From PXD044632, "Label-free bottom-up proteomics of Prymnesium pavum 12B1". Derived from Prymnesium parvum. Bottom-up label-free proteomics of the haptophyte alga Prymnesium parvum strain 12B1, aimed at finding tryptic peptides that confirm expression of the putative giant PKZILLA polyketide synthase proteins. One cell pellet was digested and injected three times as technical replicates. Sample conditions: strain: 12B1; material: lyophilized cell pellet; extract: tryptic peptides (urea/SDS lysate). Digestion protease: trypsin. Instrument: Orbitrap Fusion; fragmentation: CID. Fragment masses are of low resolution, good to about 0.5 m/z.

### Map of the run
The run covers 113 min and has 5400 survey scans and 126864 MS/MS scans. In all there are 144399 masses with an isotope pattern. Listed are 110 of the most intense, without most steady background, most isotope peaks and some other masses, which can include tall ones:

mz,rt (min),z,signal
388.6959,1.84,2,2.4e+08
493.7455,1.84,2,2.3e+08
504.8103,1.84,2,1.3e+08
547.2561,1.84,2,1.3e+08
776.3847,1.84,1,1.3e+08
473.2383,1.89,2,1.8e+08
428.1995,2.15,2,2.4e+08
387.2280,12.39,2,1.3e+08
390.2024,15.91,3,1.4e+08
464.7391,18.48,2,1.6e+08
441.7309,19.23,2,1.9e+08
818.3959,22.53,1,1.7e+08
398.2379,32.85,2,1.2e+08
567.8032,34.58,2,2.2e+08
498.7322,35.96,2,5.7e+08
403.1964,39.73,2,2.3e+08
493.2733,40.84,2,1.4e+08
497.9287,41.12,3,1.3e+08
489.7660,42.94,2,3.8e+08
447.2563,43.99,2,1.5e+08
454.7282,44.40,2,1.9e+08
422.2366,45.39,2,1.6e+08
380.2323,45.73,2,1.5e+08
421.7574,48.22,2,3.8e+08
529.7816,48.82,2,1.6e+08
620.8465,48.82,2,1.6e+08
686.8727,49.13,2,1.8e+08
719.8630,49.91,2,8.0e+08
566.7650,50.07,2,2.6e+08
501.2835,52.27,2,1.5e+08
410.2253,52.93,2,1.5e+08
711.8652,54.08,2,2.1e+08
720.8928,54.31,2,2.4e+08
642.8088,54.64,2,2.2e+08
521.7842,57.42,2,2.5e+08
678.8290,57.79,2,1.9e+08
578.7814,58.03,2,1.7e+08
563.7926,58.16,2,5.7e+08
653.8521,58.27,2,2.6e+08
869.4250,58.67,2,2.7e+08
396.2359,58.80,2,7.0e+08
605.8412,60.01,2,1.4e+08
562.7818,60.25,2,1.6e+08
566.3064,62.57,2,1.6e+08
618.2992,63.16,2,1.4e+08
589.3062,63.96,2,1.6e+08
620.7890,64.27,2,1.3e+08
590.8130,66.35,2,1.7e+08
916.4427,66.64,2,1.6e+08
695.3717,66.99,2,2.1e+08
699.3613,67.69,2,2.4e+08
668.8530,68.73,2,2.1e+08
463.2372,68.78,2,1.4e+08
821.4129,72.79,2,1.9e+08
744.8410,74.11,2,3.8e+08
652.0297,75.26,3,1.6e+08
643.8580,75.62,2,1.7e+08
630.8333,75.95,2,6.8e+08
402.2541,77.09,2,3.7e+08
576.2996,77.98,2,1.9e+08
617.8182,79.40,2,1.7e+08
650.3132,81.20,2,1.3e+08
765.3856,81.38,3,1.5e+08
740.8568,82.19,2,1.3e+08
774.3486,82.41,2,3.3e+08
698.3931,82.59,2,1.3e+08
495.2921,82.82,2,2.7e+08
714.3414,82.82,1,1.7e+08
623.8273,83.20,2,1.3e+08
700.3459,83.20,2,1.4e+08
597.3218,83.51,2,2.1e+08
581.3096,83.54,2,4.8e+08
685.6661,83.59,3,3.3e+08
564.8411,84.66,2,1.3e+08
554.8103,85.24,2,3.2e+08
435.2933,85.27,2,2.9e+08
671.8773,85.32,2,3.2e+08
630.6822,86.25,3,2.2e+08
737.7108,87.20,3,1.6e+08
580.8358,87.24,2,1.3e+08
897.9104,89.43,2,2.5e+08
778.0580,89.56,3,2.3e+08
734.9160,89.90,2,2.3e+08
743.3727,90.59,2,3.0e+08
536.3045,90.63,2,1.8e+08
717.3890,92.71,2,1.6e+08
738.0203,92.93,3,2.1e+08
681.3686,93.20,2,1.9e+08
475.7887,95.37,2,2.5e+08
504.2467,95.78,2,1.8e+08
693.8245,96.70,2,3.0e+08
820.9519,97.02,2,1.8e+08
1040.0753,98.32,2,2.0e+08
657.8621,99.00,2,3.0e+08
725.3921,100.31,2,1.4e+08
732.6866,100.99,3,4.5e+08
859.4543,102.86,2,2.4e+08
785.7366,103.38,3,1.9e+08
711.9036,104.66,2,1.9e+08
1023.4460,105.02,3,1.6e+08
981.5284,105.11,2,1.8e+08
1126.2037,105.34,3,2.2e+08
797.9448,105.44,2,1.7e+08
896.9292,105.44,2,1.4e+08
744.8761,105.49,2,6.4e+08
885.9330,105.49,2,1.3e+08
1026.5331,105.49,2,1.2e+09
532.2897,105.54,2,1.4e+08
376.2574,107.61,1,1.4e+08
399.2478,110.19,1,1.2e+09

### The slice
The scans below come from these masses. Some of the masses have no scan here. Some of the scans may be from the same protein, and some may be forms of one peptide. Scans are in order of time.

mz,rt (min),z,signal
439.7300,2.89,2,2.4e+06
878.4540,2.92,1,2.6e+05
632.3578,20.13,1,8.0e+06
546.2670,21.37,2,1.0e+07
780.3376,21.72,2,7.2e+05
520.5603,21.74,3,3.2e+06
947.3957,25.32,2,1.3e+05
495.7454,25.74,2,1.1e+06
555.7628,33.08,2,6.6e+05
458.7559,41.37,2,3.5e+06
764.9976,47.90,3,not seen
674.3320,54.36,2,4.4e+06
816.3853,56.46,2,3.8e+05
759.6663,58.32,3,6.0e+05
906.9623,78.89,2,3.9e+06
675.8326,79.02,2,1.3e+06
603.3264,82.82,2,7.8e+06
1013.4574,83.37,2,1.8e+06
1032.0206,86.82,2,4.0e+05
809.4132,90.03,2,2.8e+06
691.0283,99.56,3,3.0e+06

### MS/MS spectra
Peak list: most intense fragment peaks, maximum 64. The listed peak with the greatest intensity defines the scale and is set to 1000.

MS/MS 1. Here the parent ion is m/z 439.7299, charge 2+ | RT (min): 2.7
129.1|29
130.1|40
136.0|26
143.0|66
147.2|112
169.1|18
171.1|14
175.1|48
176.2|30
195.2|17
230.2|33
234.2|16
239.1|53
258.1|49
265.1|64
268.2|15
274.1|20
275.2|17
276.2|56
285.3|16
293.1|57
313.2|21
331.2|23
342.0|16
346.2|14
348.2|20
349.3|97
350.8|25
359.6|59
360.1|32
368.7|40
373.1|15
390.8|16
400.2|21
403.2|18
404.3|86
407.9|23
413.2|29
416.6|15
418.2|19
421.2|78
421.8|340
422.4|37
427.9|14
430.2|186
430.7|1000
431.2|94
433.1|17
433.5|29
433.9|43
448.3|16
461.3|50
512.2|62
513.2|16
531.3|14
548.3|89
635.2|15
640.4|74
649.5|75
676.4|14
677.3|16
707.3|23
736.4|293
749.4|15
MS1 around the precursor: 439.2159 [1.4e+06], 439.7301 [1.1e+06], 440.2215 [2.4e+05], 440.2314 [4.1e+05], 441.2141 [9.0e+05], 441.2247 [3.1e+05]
Assigned peaks: 147.2 = y1, 461.3 = y4, 548.3 = y5, 649.5 = y6, 736.4 = y7, 368.7 = y7 2+, 404.3 = y8 2+, 143.0 = b2, 230.2 = b3, 129.1 = y1-H2O, 130.1 = y1-NH3, 313.2 = b4-H2O, 400.2 = b5-H2O, 430.7 = parent-H2O 2+
Suggested sequence: AASTSLNSK
ID confidence: very strong
Could also be: n/a

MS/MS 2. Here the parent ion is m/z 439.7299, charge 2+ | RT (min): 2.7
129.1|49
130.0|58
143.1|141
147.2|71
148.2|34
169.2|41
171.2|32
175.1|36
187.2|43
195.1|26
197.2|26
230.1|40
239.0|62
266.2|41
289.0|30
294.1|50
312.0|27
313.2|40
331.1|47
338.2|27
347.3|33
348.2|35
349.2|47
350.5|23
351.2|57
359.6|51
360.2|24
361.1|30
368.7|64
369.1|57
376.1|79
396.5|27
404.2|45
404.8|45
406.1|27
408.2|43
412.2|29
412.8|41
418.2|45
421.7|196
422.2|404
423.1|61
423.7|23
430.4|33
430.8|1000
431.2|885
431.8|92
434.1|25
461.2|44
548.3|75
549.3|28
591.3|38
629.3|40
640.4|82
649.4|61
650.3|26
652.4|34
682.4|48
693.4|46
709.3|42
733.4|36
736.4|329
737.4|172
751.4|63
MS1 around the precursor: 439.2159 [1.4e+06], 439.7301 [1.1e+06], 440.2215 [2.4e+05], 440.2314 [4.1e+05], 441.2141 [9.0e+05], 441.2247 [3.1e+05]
The same precursor as scan 1 and at about the same time. Shared peaks include that scan's b2, b3, y1, y4, y5, y6 and y7.
Assigned peaks: 147.2 = y1, 348.2 = y3, 461.2 = y4, 548.3 = y5, 649.4 = y6, 736.4 = y7, 143.1 = b2, 230.1 = b3, 418.2 = b5, 129.1 = y1-H2O, 313.2 = b4-H2O, 430.8 = parent-H2O 2+, 549.3 = y5 isotope, 650.3 = y6 isotope, 737.4 = y7 isotope
Suggested sequence: AASTSLNSK
ID confidence: very strong
Could also be: n/a

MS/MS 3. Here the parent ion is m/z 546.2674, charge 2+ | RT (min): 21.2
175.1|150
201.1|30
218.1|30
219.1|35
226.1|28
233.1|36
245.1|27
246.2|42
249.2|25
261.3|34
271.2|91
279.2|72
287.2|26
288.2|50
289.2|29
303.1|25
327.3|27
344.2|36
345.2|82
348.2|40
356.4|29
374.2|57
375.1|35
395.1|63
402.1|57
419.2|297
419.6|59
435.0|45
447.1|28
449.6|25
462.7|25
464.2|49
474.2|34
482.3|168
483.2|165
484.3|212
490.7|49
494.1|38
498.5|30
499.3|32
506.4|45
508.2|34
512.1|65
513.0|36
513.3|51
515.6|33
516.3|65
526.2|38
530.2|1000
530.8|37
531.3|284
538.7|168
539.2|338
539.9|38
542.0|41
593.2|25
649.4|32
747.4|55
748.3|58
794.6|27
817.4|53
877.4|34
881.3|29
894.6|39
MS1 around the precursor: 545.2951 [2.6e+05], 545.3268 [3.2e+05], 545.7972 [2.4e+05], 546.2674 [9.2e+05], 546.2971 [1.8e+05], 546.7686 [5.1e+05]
Assigned peaks: 175.1 = y1, 246.2 = y2, 345.2 = y3, 402.1 = y4, 530.2 = y6, 747.4 = b8, 344.2 = b3-H2O
Suggested sequence: MVMEAGAGVAR
ID confidence: weak
Could also be: GC(+57.02)RGC(+57.02)RVAR, very weak
More than one sequence is compatible with the scan.

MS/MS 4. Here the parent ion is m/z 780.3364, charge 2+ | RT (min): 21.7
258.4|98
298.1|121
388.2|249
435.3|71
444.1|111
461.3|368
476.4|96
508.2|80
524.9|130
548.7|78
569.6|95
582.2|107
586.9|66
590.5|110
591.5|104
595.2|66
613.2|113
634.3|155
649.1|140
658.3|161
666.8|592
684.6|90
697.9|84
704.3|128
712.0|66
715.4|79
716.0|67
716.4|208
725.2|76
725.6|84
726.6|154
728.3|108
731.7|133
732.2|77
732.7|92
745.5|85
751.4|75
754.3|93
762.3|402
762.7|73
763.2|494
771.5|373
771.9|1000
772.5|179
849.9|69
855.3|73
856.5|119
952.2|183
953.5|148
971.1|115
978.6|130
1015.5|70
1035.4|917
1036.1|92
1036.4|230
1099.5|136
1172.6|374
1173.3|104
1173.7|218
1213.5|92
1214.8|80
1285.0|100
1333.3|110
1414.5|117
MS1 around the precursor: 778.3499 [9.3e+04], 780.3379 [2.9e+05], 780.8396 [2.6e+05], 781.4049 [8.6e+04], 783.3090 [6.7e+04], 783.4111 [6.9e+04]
Assigned peaks: 461.3 = y4, 590.5 = y5, 978.6 = y9, 1035.4 = y10, 1172.6 = y11, 586.9 = y11 2+, 666.8 = y12 2+, 388.2 = b3, 582.2 = b5, 1099.5 = b10, 1213.5 = b11, 508.2 = b4-NH3, 771.5 = parent-H2O 2+
Suggested sequence: NIC(+57.02)HGSDSVENAEK
ID confidence: very strong
Could also be: n/a

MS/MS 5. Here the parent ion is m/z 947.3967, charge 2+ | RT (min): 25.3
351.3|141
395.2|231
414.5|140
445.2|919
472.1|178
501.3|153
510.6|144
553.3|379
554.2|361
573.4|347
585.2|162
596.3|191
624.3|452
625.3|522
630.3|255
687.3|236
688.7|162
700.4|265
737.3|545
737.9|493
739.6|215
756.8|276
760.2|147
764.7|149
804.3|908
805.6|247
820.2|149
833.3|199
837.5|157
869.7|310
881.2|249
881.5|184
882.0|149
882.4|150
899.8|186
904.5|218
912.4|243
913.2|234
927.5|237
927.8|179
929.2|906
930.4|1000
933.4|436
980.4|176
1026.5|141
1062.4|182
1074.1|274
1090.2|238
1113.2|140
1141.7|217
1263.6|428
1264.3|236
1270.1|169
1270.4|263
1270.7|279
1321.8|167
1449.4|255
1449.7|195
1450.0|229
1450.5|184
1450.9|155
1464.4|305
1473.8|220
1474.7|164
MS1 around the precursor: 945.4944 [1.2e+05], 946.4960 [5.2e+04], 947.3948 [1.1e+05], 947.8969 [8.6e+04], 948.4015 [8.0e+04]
Assigned peaks: 445.2 = y4, 573.4 = y5, 804.3 = y8, 933.4 = y9, 1062.4 = y10, 1464.4 = y14, 501.3 = b6, 1090.2 = b11, 1449.7 = b15, 881.5 = b18 2+, 630.3 = y6 or b7
Suggested sequence: SAAAEAEDSEESSGKPSQN
ID confidence: very strong
Could also be: n/a

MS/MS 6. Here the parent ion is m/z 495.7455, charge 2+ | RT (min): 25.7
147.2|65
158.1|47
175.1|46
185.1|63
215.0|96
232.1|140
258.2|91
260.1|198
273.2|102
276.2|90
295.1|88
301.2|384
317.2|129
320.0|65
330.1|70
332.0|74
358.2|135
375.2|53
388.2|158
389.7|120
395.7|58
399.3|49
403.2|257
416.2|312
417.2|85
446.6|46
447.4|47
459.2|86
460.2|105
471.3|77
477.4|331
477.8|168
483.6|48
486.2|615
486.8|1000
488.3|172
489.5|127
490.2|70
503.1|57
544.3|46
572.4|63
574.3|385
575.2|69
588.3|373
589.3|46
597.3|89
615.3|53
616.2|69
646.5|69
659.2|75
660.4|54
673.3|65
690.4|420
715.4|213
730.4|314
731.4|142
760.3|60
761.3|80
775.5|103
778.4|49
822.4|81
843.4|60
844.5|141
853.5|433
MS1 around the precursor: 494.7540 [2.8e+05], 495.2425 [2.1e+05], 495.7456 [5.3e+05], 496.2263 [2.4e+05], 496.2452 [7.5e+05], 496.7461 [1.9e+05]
Assigned peaks: 147.2 = y1, 276.2 = y2, 375.2 = y3, 488.3 = y4, 690.4 = y6, 853.5 = y7, 301.2 = b2, 388.2 = b3, 503.1 = b4, 616.2 = b5, 715.4 = b6, 844.5 = b7, 258.2 = y2-H2O, 471.3 = y4-NH3, 673.3 = y6-NH3, 273.2 = a2, 358.2 = y3-NH3 or b6 2+, 486.8 = parent-H2O 2+
Suggested sequence: HYSDLVEK
ID confidence: very strong
Could also be: n/a

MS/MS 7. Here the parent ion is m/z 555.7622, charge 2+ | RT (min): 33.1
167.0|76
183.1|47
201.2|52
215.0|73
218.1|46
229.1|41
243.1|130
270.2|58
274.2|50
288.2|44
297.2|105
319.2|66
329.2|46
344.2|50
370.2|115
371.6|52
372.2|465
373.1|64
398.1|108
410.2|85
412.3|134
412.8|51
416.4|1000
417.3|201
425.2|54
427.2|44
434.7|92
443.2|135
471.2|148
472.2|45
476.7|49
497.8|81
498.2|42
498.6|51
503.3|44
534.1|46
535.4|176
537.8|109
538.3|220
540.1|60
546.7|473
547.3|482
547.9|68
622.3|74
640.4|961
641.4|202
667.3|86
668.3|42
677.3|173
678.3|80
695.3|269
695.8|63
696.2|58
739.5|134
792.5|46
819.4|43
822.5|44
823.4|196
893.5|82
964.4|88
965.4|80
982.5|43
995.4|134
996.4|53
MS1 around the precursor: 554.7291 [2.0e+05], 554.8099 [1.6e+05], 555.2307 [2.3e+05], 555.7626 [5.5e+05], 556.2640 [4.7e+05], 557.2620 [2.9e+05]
Assigned peaks: 218.1 = y2, 319.2 = y3, 416.4 = y4, 640.4 = y6, 739.5 = y7, 370.2 = y7 2+, 434.7 = y8 2+, 243.1 = b2, 372.2 = b3, 471.2 = b4, 695.3 = b6, 792.5 = b7, 893.5 = b8, 964.4 = b9, 201.2 = y2-NH3, 535.4 = y5-H2O, 622.3 = y6-H2O, 982.5 = y9-NH3, 677.3 = b6-H2O, 344.2 = a3, 443.2 = a4, 667.3 = a6, 547.3 = parent-H2O 2+, 373.1 = b3 isotope, 417.3 = y4 isotope, 472.2 = b4 isotope, 641.4 = y6 isotope
Suggested sequence: (-17.03)-QMEVSHPTAK
ID confidence: very strong
Could also be: n/a

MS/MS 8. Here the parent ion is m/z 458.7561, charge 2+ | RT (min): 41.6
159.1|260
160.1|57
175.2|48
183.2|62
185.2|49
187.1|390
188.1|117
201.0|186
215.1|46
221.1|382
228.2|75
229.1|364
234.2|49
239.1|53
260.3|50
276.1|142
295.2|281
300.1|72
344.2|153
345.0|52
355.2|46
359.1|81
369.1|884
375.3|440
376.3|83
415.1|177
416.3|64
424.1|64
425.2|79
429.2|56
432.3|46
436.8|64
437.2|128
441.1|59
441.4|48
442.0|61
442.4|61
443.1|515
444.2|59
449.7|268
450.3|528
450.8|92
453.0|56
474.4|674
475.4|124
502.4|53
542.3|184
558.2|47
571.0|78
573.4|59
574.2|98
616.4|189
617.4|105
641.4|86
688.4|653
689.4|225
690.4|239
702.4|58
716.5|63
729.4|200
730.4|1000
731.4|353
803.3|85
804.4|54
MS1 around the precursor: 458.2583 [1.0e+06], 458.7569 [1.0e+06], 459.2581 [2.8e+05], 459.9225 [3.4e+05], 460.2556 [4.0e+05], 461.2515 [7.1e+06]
Assigned peaks: 175.2 = y1, 276.1 = y2, 375.3 = y3, 474.4 = y4, 573.4 = y5, 688.4 = y6, 803.3 = y7, 229.1 = b2, 344.2 = b3, 443.1 = b4, 542.3 = b5, 641.4 = b6, 425.2 = b4-H2O, 201.0 = a2, 449.7 = parent-H2O 2+, 376.3 = y3 isotope, 444.2 = b4 isotope, 475.4 = y4 isotope, 689.4 = y6 isotope, 804.4 = y7 isotope
Suggested sequence: IDDVVVTR
ID confidence: very strong
Could also be: n/a

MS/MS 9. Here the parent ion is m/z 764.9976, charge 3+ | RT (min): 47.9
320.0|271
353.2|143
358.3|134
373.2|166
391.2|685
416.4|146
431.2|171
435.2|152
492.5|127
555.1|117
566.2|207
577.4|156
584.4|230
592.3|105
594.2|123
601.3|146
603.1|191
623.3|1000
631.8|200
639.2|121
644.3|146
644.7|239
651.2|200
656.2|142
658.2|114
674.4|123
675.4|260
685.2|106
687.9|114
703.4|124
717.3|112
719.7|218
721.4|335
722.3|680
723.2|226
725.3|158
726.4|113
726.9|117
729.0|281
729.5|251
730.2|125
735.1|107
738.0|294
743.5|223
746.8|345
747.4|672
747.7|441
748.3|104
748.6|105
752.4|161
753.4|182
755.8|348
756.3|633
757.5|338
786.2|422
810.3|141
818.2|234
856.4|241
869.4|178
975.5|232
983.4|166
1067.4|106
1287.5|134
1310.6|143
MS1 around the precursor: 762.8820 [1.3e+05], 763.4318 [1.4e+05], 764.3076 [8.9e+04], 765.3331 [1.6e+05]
Assigned peaks: 566.2 = y4, 623.3 = y5, 722.3 = y6, 869.4 = y7, 435.2 = y7 2+, 983.4 = y8, 644.3 = b5, 856.4 = b7, 1067.4 = b9, 1310.6 = b11, 656.2 = b11 2+, 786.2 = b13 2+, 723.2 = y6 isotope
Suggested sequence: YLTEHPDPNNENM(+15.99)VGYNNR
ID confidence: strong
Could also be: n/a

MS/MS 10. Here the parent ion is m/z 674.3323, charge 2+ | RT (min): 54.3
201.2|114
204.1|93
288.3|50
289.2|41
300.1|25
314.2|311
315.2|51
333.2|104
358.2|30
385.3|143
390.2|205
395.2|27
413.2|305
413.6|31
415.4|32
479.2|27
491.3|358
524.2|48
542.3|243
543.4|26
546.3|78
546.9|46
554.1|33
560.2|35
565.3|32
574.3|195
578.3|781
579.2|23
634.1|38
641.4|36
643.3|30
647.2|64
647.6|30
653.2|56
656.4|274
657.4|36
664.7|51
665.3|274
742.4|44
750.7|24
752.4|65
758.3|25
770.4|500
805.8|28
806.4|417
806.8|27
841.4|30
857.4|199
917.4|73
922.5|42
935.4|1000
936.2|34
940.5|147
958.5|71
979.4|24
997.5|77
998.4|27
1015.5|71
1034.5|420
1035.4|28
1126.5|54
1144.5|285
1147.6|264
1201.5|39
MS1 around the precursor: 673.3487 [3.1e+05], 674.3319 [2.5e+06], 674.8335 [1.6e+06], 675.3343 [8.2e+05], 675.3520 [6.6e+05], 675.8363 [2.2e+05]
Assigned peaks: 204.1 = y2, 333.2 = y3, 390.2 = y4, 491.3 = y5, 578.3 = y6, 806.4 = y8, 935.4 = y9, 1034.5 = y10, 1147.6 = y11, 574.3 = y11 2+, 201.2 = b2, 314.2 = b3, 413.2 = b4, 542.3 = b5, 770.4 = b7, 857.4 = b8, 958.5 = b9, 1015.5 = b10, 1144.5 = b11, 1201.5 = b12, 560.2 = y6-H2O, 917.4 = y9-H2O, 524.2 = b5-H2O, 653.2 = b6-H2O, 752.4 = b7-H2O, 940.5 = b9-H2O, 997.5 = b10-H2O, 1126.5 = b11-H2O, 385.3 = a4, 643.3 = a6, 742.4 = a7, 665.3 = parent-H2O 2+, 543.4 = b5 isotope, 579.2 = y6 isotope, 998.4 = b10-H2O isotope, 1035.4 = y10 isotope
Suggested sequence: AELVEEVSTGEGK
ID confidence: very strong
Could also be: n/a

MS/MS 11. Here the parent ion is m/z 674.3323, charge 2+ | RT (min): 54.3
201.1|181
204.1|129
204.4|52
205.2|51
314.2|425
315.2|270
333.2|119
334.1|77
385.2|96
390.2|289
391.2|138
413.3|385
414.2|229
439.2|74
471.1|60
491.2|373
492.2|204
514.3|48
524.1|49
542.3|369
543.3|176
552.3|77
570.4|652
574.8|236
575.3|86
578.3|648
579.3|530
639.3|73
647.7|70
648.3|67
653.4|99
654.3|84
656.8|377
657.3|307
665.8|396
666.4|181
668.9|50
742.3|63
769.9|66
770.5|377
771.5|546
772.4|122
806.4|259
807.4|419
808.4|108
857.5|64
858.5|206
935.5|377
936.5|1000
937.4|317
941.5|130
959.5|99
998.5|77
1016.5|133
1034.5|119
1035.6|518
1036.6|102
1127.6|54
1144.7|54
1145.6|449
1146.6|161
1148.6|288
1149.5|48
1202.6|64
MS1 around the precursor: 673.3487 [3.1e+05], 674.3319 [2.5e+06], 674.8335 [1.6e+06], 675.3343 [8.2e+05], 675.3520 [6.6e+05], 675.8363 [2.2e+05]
The same precursor as scan 10 and at about the same time. The peaks in common include that scan's y3, y4, y5, y6, y8, y9, y10 and y11 2+.
Assigned peaks: 204.1 = y2, 333.2 = y3, 390.2 = y4, 491.2 = y5, 578.3 = y6, 806.4 = y8, 935.5 = y9, 1034.5 = y10, 574.8 = y11 2+, 201.1 = b2, 314.2 = b3, 413.3 = b4, 542.3 = b5, 770.5 = b7, 857.5 = b8, 1144.7 = b11, 1016.5 = y10-H2O, 653.4 = b6-H2O, 998.5 = b10-NH3, 385.2 = a4, 514.3 = a5, 665.8 = parent-H2O 2+, 543.3 = b5 isotope
Suggested sequence: AELVEEVSTGEGK
ID confidence: very strong
Could also be: n/a

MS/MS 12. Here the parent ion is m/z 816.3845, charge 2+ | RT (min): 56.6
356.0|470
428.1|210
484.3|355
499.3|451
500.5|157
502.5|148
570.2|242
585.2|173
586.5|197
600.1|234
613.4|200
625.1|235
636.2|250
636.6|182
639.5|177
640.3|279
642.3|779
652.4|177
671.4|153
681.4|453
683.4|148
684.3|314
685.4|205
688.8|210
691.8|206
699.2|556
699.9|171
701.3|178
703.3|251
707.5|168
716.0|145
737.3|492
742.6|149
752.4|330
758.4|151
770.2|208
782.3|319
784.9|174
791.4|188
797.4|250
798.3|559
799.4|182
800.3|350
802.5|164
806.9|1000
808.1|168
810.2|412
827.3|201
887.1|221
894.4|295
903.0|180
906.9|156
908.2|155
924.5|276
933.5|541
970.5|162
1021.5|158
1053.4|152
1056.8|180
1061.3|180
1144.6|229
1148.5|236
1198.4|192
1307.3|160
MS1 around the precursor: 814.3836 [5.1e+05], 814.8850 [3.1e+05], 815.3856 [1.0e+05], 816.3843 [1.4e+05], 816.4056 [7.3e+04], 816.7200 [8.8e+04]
Assigned peaks: 933.5 = y8, 1061.3 = y10, 1148.5 = y11, 737.3 = y14 2+, 484.3 = b5, 699.2 = b8, 681.4 = b8-H2O, 671.4 = y6-H2O or a8, 806.9 = parent-H2O 2+
Suggested sequence: ASPDLSGAPM(+15.99)ASINER
ID confidence: strong
Could also be: n/a

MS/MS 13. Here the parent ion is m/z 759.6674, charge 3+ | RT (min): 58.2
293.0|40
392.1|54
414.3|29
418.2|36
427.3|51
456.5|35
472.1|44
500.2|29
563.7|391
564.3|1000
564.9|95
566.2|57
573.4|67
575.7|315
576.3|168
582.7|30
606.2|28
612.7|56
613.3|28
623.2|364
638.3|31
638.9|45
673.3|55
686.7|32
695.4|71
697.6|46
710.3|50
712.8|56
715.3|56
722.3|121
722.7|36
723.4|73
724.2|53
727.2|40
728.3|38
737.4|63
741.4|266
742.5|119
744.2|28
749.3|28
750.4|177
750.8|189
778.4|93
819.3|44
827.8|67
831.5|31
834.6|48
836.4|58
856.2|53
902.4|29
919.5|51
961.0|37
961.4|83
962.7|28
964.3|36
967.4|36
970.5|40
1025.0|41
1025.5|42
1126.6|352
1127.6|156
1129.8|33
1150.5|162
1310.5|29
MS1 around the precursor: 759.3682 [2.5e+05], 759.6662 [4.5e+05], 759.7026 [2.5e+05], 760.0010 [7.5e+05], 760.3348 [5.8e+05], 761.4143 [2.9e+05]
Against scan 9, this peptide measures about 15.99 Da lighter. Recurring here: that scan's b11, y4, y5 and y6. Moved by the same mass, divided by the ion's charge: that scan's b13 2+ to 778.4, y8 to 967.4.
Assigned peaks: 566.2 = y4, 623.2 = y5, 722.3 = y6, 967.4 = y8, 741.4 = b6, 1310.5 = b11, 712.8 = b12 2+, 778.4 = b13 2+, 827.8 = b14 2+, 742.5 = b6 isotope
Suggested sequence: YLTEHPDPNNENMVGYNNR
ID confidence: strong
Could also be: n/a

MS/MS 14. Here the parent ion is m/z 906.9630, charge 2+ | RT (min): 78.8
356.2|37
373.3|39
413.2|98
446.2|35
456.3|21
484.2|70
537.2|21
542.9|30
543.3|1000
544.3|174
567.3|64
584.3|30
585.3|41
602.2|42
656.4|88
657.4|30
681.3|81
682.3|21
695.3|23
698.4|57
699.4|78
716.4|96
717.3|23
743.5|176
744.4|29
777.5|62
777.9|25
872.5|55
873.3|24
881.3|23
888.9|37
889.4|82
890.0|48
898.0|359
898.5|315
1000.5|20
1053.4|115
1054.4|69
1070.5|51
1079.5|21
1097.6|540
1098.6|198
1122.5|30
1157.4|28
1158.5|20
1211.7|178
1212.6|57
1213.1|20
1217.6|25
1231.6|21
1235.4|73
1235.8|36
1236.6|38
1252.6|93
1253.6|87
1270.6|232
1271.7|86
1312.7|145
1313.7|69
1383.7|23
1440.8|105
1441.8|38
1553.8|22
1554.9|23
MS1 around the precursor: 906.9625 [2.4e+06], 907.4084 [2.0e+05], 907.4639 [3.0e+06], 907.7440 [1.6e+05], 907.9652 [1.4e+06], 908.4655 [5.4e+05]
Assigned peaks: 446.2 = y4, 543.3 = y5, 656.4 = y6, 743.5 = y7, 872.5 = y8, 1000.5 = y9, 1097.6 = y10, 1211.7 = y11, 1312.7 = y12, 1383.7 = y13, 1440.8 = y14, 1553.8 = y15, 777.5 = y15 2+, 373.3 = b3, 602.2 = b6, 716.4 = b7, 1070.5 = b10, 1157.4 = b11, 1270.6 = b12, 1079.5 = y10-H2O, 356.2 = b3-NH3, 413.2 = b4-NH3, 484.2 = b5-NH3, 584.3 = b6-H2O, 585.3 = b6-NH3, 698.4 = b7-H2O, 699.4 = b7-NH3, 1053.4 = b10-NH3, 1252.6 = b12-H2O, 898.0 = parent-H2O 2+, 544.3 = y5 isotope, 657.4 = y6 isotope, 717.3 = b7 isotope, 744.4 = y7 isotope, 873.3 = y8 isotope, 1054.4 = b10-NH3 isotope, 1098.6 = y10 isotope, 1158.5 = b11 isotope, 1212.6 = y11 isotope, 1271.7 = b12 isotope, 1313.7 = y12 isotope, 1441.8 = y14 isotope, 1554.9 = y15 isotope
Suggested sequence: QMLGATNPQESLPGTIR
ID confidence: very strong
Could also be: n/a

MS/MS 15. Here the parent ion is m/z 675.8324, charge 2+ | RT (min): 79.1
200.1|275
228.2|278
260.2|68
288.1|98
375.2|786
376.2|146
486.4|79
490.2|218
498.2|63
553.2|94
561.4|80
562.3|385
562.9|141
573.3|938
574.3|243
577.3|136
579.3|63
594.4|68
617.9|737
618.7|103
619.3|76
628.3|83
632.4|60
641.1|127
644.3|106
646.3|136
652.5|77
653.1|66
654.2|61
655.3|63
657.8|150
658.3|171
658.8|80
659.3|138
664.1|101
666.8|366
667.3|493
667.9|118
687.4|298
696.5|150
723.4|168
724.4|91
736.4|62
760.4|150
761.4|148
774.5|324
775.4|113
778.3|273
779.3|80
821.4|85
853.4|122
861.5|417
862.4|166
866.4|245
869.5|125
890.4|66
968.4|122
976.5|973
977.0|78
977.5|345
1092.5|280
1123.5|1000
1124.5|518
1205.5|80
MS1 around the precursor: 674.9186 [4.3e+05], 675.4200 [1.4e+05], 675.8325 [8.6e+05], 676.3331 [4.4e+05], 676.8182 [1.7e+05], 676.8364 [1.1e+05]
Assigned peaks: 288.1 = y2, 573.3 = y5, 687.4 = y6, 774.5 = y7, 861.5 = y8, 976.5 = y9, 1123.5 = y10, 562.3 = y10 2+, 228.2 = b2, 490.2 = b4, 577.3 = b5, 778.3 = b7, 646.3 = b6-H2O, 760.4 = b7-H2O, 200.1 = a2, 375.2 = y3 or b3, 667.3 = parent-H2O 2+, 574.3 = y5 isotope, 775.4 = y7 isotope, 779.3 = b7 isotope, 862.4 = y8 isotope, 1124.5 = y10 isotope
Suggested sequence: NLFDSSNPTSLR
ID confidence: very strong
Could also be: n/a

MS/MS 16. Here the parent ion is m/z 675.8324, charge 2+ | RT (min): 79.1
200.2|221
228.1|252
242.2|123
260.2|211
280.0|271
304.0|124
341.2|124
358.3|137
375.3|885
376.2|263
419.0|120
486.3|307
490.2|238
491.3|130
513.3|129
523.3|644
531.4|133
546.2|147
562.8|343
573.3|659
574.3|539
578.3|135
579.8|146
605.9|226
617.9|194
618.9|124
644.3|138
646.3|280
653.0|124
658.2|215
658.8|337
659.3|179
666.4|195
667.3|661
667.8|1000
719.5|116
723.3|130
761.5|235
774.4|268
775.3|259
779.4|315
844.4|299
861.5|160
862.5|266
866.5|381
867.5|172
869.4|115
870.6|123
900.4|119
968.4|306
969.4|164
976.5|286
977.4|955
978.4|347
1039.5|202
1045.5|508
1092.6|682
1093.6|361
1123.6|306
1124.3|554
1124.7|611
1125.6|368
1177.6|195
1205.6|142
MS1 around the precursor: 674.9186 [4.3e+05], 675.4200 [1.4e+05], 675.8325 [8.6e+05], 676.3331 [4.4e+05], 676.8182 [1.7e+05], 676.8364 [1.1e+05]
Same precursor as scan 15 and at about the same time. The peaks in common include scan 15's b2, b4, y5, y7, y8, y9 and y10.
Assigned peaks: 573.3 = y5, 774.4 = y7, 861.5 = y8, 976.5 = y9, 1123.6 = y10, 228.1 = b2, 490.2 = b4, 646.3 = b6-H2O, 1045.5 = b10-H2O, 200.2 = a2, 358.3 = b3-NH3 or y3-NH3, 375.3 = y3 or b3
Suggested sequence: NLFDSSNPTSLR
ID confidence: very strong
Could also be: n/a

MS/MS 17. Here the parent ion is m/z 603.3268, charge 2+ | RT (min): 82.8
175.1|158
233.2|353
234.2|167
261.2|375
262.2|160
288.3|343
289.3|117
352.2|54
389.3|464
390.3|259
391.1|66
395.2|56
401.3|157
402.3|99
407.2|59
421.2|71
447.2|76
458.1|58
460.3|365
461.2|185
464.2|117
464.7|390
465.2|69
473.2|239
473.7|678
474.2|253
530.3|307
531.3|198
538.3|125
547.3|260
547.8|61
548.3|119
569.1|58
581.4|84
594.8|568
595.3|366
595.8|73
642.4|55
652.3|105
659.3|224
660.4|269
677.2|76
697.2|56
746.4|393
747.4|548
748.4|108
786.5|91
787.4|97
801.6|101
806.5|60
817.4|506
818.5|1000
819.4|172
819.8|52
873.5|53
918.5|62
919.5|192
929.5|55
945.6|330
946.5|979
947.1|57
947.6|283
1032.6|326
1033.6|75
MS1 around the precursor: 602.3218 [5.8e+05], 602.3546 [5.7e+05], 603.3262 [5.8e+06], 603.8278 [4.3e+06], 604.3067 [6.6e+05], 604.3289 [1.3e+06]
Assigned peaks: 175.1 = y1, 288.3 = y2, 401.3 = y3, 530.3 = y4, 746.4 = y6, 817.4 = y7, 945.6 = y8, 473.2 = y8 2+, 261.2 = b2, 389.3 = b3, 460.3 = b4, 547.3 = b5, 918.5 = b8, 642.4 = y5-NH3, 464.2 = y8-H2O 2+, 787.4 = b7-H2O, 233.2 = a2, 659.3 = y5 or b6-NH3
Suggested sequence: LFQASEELLR
ID confidence: very strong
Could also be: n/a

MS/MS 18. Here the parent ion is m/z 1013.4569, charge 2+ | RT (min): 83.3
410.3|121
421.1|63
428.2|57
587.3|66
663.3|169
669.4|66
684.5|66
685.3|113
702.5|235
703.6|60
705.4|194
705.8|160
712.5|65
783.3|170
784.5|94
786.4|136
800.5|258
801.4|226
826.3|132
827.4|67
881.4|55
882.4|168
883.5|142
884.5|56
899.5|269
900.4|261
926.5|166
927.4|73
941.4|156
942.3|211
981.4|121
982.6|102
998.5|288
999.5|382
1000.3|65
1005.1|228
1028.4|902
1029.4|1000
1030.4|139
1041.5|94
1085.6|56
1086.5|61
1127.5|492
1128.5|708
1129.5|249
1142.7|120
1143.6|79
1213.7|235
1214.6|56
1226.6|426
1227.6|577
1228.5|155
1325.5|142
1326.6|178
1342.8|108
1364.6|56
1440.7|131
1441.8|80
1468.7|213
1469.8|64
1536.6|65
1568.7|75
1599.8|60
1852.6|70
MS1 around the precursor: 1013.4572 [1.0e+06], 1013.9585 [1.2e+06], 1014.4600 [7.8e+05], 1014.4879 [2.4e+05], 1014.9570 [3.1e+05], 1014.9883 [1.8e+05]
Assigned peaks: 421.1 = y3, 663.3 = y5, 826.3 = y6, 941.4 = y7, 1028.4 = y8, 1127.5 = y9, 1226.6 = y10, 1325.5 = y11, 587.3 = b5, 800.5 = b7, 899.5 = b8, 998.5 = b9, 1085.6 = b10, 684.5 = b6-NH3, 783.3 = b7-NH3, 881.4 = b8-H2O, 882.4 = b8-NH3, 827.4 = y6 isotope
Suggested sequence: TDIEQNVVVSDYNQMDR
ID confidence: very strong
Could also be: n/a

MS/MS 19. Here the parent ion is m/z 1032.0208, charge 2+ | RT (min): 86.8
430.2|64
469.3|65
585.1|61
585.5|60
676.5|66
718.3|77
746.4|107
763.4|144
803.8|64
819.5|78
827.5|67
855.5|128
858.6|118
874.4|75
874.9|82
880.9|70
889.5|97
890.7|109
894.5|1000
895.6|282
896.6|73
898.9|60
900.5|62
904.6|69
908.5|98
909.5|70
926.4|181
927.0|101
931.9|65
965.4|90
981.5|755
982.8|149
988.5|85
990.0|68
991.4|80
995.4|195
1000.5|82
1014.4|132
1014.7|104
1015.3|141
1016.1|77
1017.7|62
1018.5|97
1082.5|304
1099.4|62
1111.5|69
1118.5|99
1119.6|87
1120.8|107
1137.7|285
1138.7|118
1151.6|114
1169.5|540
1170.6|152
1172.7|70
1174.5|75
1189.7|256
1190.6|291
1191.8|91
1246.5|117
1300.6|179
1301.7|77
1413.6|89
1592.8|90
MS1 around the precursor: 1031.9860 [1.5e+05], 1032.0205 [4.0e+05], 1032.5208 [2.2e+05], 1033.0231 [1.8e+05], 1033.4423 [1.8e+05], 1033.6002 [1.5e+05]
Assigned peaks: 585.5 = y5, 894.5 = y8, 981.5 = y9, 1300.6 = y12, 1413.6 = y13, 430.2 = b4, 763.4 = b7, 926.4 = b8, 1082.5 = b10, 1169.5 = b11, 1592.8 = b15, 469.3 = b5-H2O, 746.4 = b7-NH3, 965.4 = b9-H2O, 1151.6 = b11-H2O, 908.5 = b8-H2O or y17-H2O 2+, 895.6 = y8 isotope, 1170.6 = b11 isotope, 1301.7 = y12 isotope
Suggested sequence: TQISGYLYGVSPPDNPQVK
ID confidence: strong
Could also be: n/a

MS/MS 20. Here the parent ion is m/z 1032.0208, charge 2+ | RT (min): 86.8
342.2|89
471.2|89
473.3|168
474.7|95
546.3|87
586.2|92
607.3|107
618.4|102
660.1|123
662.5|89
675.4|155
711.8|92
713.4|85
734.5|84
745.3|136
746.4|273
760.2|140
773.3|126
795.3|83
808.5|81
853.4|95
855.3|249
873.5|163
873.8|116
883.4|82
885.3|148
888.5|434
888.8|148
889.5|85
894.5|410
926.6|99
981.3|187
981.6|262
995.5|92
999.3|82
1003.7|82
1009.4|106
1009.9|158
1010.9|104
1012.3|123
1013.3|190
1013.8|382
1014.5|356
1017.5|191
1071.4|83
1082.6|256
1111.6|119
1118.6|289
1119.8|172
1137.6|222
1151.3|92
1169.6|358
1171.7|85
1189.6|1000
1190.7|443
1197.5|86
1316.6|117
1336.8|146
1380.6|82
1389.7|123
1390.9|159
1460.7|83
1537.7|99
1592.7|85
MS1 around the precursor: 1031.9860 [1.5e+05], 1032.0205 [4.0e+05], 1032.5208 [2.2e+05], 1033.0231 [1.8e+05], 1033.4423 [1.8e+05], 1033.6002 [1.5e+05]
The same precursor as scan 19 and at about the same time. Recurring here: scan 19's b8, b10, b11, b15 and y8.
Assigned peaks: 471.2 = y4, 894.5 = y8, 1137.6 = y11, 926.6 = b8, 1082.6 = b10, 1169.6 = b11, 1592.7 = b15, 745.3 = b7-H2O, 746.4 = b7-NH3, 1460.7 = b14-H2O, 981.6 = y9 or y18 2+
Suggested sequence: TQISGYLYGVSPPDNPQVK
ID confidence: weak
Could also be: n/a

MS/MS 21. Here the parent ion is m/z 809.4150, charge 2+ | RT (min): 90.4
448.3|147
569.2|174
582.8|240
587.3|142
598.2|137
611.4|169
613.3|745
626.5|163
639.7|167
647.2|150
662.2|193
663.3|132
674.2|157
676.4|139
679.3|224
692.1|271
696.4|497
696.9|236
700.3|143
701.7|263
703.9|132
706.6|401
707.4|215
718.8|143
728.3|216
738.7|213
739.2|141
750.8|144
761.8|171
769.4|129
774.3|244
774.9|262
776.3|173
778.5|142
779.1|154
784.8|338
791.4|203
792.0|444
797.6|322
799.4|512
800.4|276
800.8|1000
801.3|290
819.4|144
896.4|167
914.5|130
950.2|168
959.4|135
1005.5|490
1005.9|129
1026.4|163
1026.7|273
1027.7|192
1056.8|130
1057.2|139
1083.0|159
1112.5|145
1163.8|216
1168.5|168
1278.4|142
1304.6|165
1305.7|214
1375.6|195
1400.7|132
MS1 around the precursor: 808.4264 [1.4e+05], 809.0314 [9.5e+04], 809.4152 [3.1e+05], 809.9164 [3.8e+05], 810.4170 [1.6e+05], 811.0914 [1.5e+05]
Assigned peaks: 613.3 = y5, 728.3 = y6, 799.4 = y7, 1026.4 = y9, 696.4 = y12 2+, 706.6 = b6, 819.4 = b7, 1005.5 = b9, 1168.5 = b10, 1400.7 = b12, 800.8 = parent-H2O 2+, 707.4 = b6 isotope
Suggested sequence: LILDHNIADYMTAK
ID confidence: very strong
Could also be: n/a

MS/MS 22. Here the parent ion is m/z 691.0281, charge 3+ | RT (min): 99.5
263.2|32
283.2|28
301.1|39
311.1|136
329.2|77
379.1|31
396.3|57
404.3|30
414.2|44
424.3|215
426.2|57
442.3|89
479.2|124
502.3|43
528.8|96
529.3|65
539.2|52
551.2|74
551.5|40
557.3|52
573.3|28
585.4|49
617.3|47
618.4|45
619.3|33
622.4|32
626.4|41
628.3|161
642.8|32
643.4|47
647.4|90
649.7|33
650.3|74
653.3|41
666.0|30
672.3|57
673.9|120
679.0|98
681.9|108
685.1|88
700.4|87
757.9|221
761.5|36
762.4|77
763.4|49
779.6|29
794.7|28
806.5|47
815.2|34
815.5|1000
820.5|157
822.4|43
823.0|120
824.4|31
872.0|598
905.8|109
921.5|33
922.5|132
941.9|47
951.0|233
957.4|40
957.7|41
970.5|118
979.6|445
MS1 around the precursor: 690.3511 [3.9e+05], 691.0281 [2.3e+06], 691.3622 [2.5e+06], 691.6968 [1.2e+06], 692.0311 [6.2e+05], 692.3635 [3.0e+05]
Assigned peaks: 404.3 = y3, 551.2 = y4, 820.5 = y7, 957.4 = y8, 479.2 = y8 2+, 528.8 = y9 2+, 585.4 = y10 2+, 700.4 = y12 2+, 757.9 = y13 2+, 815.5 = y14 2+, 872.0 = y15 2+, 922.5 = y16 2+, 951.0 = y17 2+, 979.6 = y18 2+, 329.2 = b4, 442.3 = b5, 557.3 = b6, 672.3 = b7, 626.4 = b12 2+, 970.5 = y18-H2O 2+, 311.1 = b4-H2O, 424.3 = b5-H2O, 539.2 = b6-H2O, 685.1 = parent-H2O 3+
Suggested sequence: LGGTIDDTELVHGLVFTQR
ID confidence: very strong
Could also be: n/a

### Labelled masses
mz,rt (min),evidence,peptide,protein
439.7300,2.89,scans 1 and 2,AASTSLNSK,T-complex protein 1 subunit delta (A0AB34IE59)
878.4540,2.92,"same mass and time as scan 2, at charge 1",AASTSLNSK,T-complex protein 1 subunit delta (A0AB34IE59)
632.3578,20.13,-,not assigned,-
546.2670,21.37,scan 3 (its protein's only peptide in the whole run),MVMEAGAGVAR (uncertain),"Uncharacterized protein (A0AB34JUC9), if the peptide is right (rests on one peptide)"
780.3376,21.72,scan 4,NIC(+57.02)HGSDSVENAEK,Nucleoside diphosphate kinase (A0AB34JIY9)
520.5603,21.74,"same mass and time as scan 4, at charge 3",NIC(+57.02)HGSDSVENAEK,Nucleoside diphosphate kinase (A0AB34JIY9)
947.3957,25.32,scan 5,SAAAEAEDSEESSGKPSQN,Uncharacterized protein (A0AB34J4A7)
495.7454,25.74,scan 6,HYSDLVEK,Nucleoside diphosphate kinase (A0AB34JIY9)
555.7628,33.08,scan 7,(-17.03)-QMEVSHPTAK,T-complex protein 1 subunit delta (A0AB34IE59)
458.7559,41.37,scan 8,IDDVVVTR,T-complex protein 1 subunit delta (A0AB34IE59)
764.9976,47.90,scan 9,YLTEHPDPNNENM(+15.99)VGYNNR,MPN domain-containing protein (A0AB34IJZ9)
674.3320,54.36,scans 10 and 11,AELVEEVSTGEGK,T-complex protein 1 subunit delta (A0AB34IE59)
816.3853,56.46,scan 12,ASPDLSGAPM(+15.99)ASINER,Major facilitator superfamily (MFS) profile domain-containing protein (A0AB34K3P3)
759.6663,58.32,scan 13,YLTEHPDPNNENMVGYNNR,MPN domain-containing protein (A0AB34IJZ9)
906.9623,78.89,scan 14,QMLGATNPQESLPGTIR,Nucleoside diphosphate kinase (A0AB34JIY9)
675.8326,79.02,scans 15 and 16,NLFDSSNPTSLR,Major facilitator superfamily (MFS) profile domain-containing protein (A0AB34K3P3)
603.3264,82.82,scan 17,LFQASEELLR,Nucleoside diphosphate kinase (A0AB34JIY9)
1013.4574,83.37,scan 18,TDIEQNVVVSDYNQMDR,T-complex protein 1 subunit delta (A0AB34IE59)
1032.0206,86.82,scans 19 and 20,TQISGYLYGVSPPDNPQVK,MPN domain-containing protein (A0AB34IJZ9)
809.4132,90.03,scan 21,LILDHNIADYMTAK,MPN domain-containing protein (A0AB34IJZ9)
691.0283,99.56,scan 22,LGGTIDDTELVHGLVFTQR,T-complex protein 1 subunit delta (A0AB34IE59)

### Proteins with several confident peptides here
- Scans 1, 2, 7, 8, 10, 11, 18 and 22: 6 peptides of T-complex protein 1 subunit delta (AB1Y20_014636, A0AB34IE59). These scans cover residues 88-97, 174-182, 222-240, 268-284, 369-381 and 541-548 of its 548 residues.
- Scans 4, 6, 14 and 17: 4 peptides of Nucleoside diphosphate kinase (AB1Y20_022217, A0AB34JIY9). These scans cover residues 79-88, 90-97, 128-144 and 154-167 of its 191 residues.
- Scans 9, 13, 19 and 21: 3 peptides of MPN domain-containing protein (AB1Y20_013004, A0AB34IJZ9). These scans cover residues 1118-1131, 1232-1250 and 2241-2259 of its 2454 residues. Scan 20 may belong here too.
- Scans 12, 15 and 16: 2 peptides of Major facilitator superfamily (MFS) profile domain-containing protein (AB1Y20_009037, A0AB34K3P3). These scans cover residues 315-342 of its 561 residues.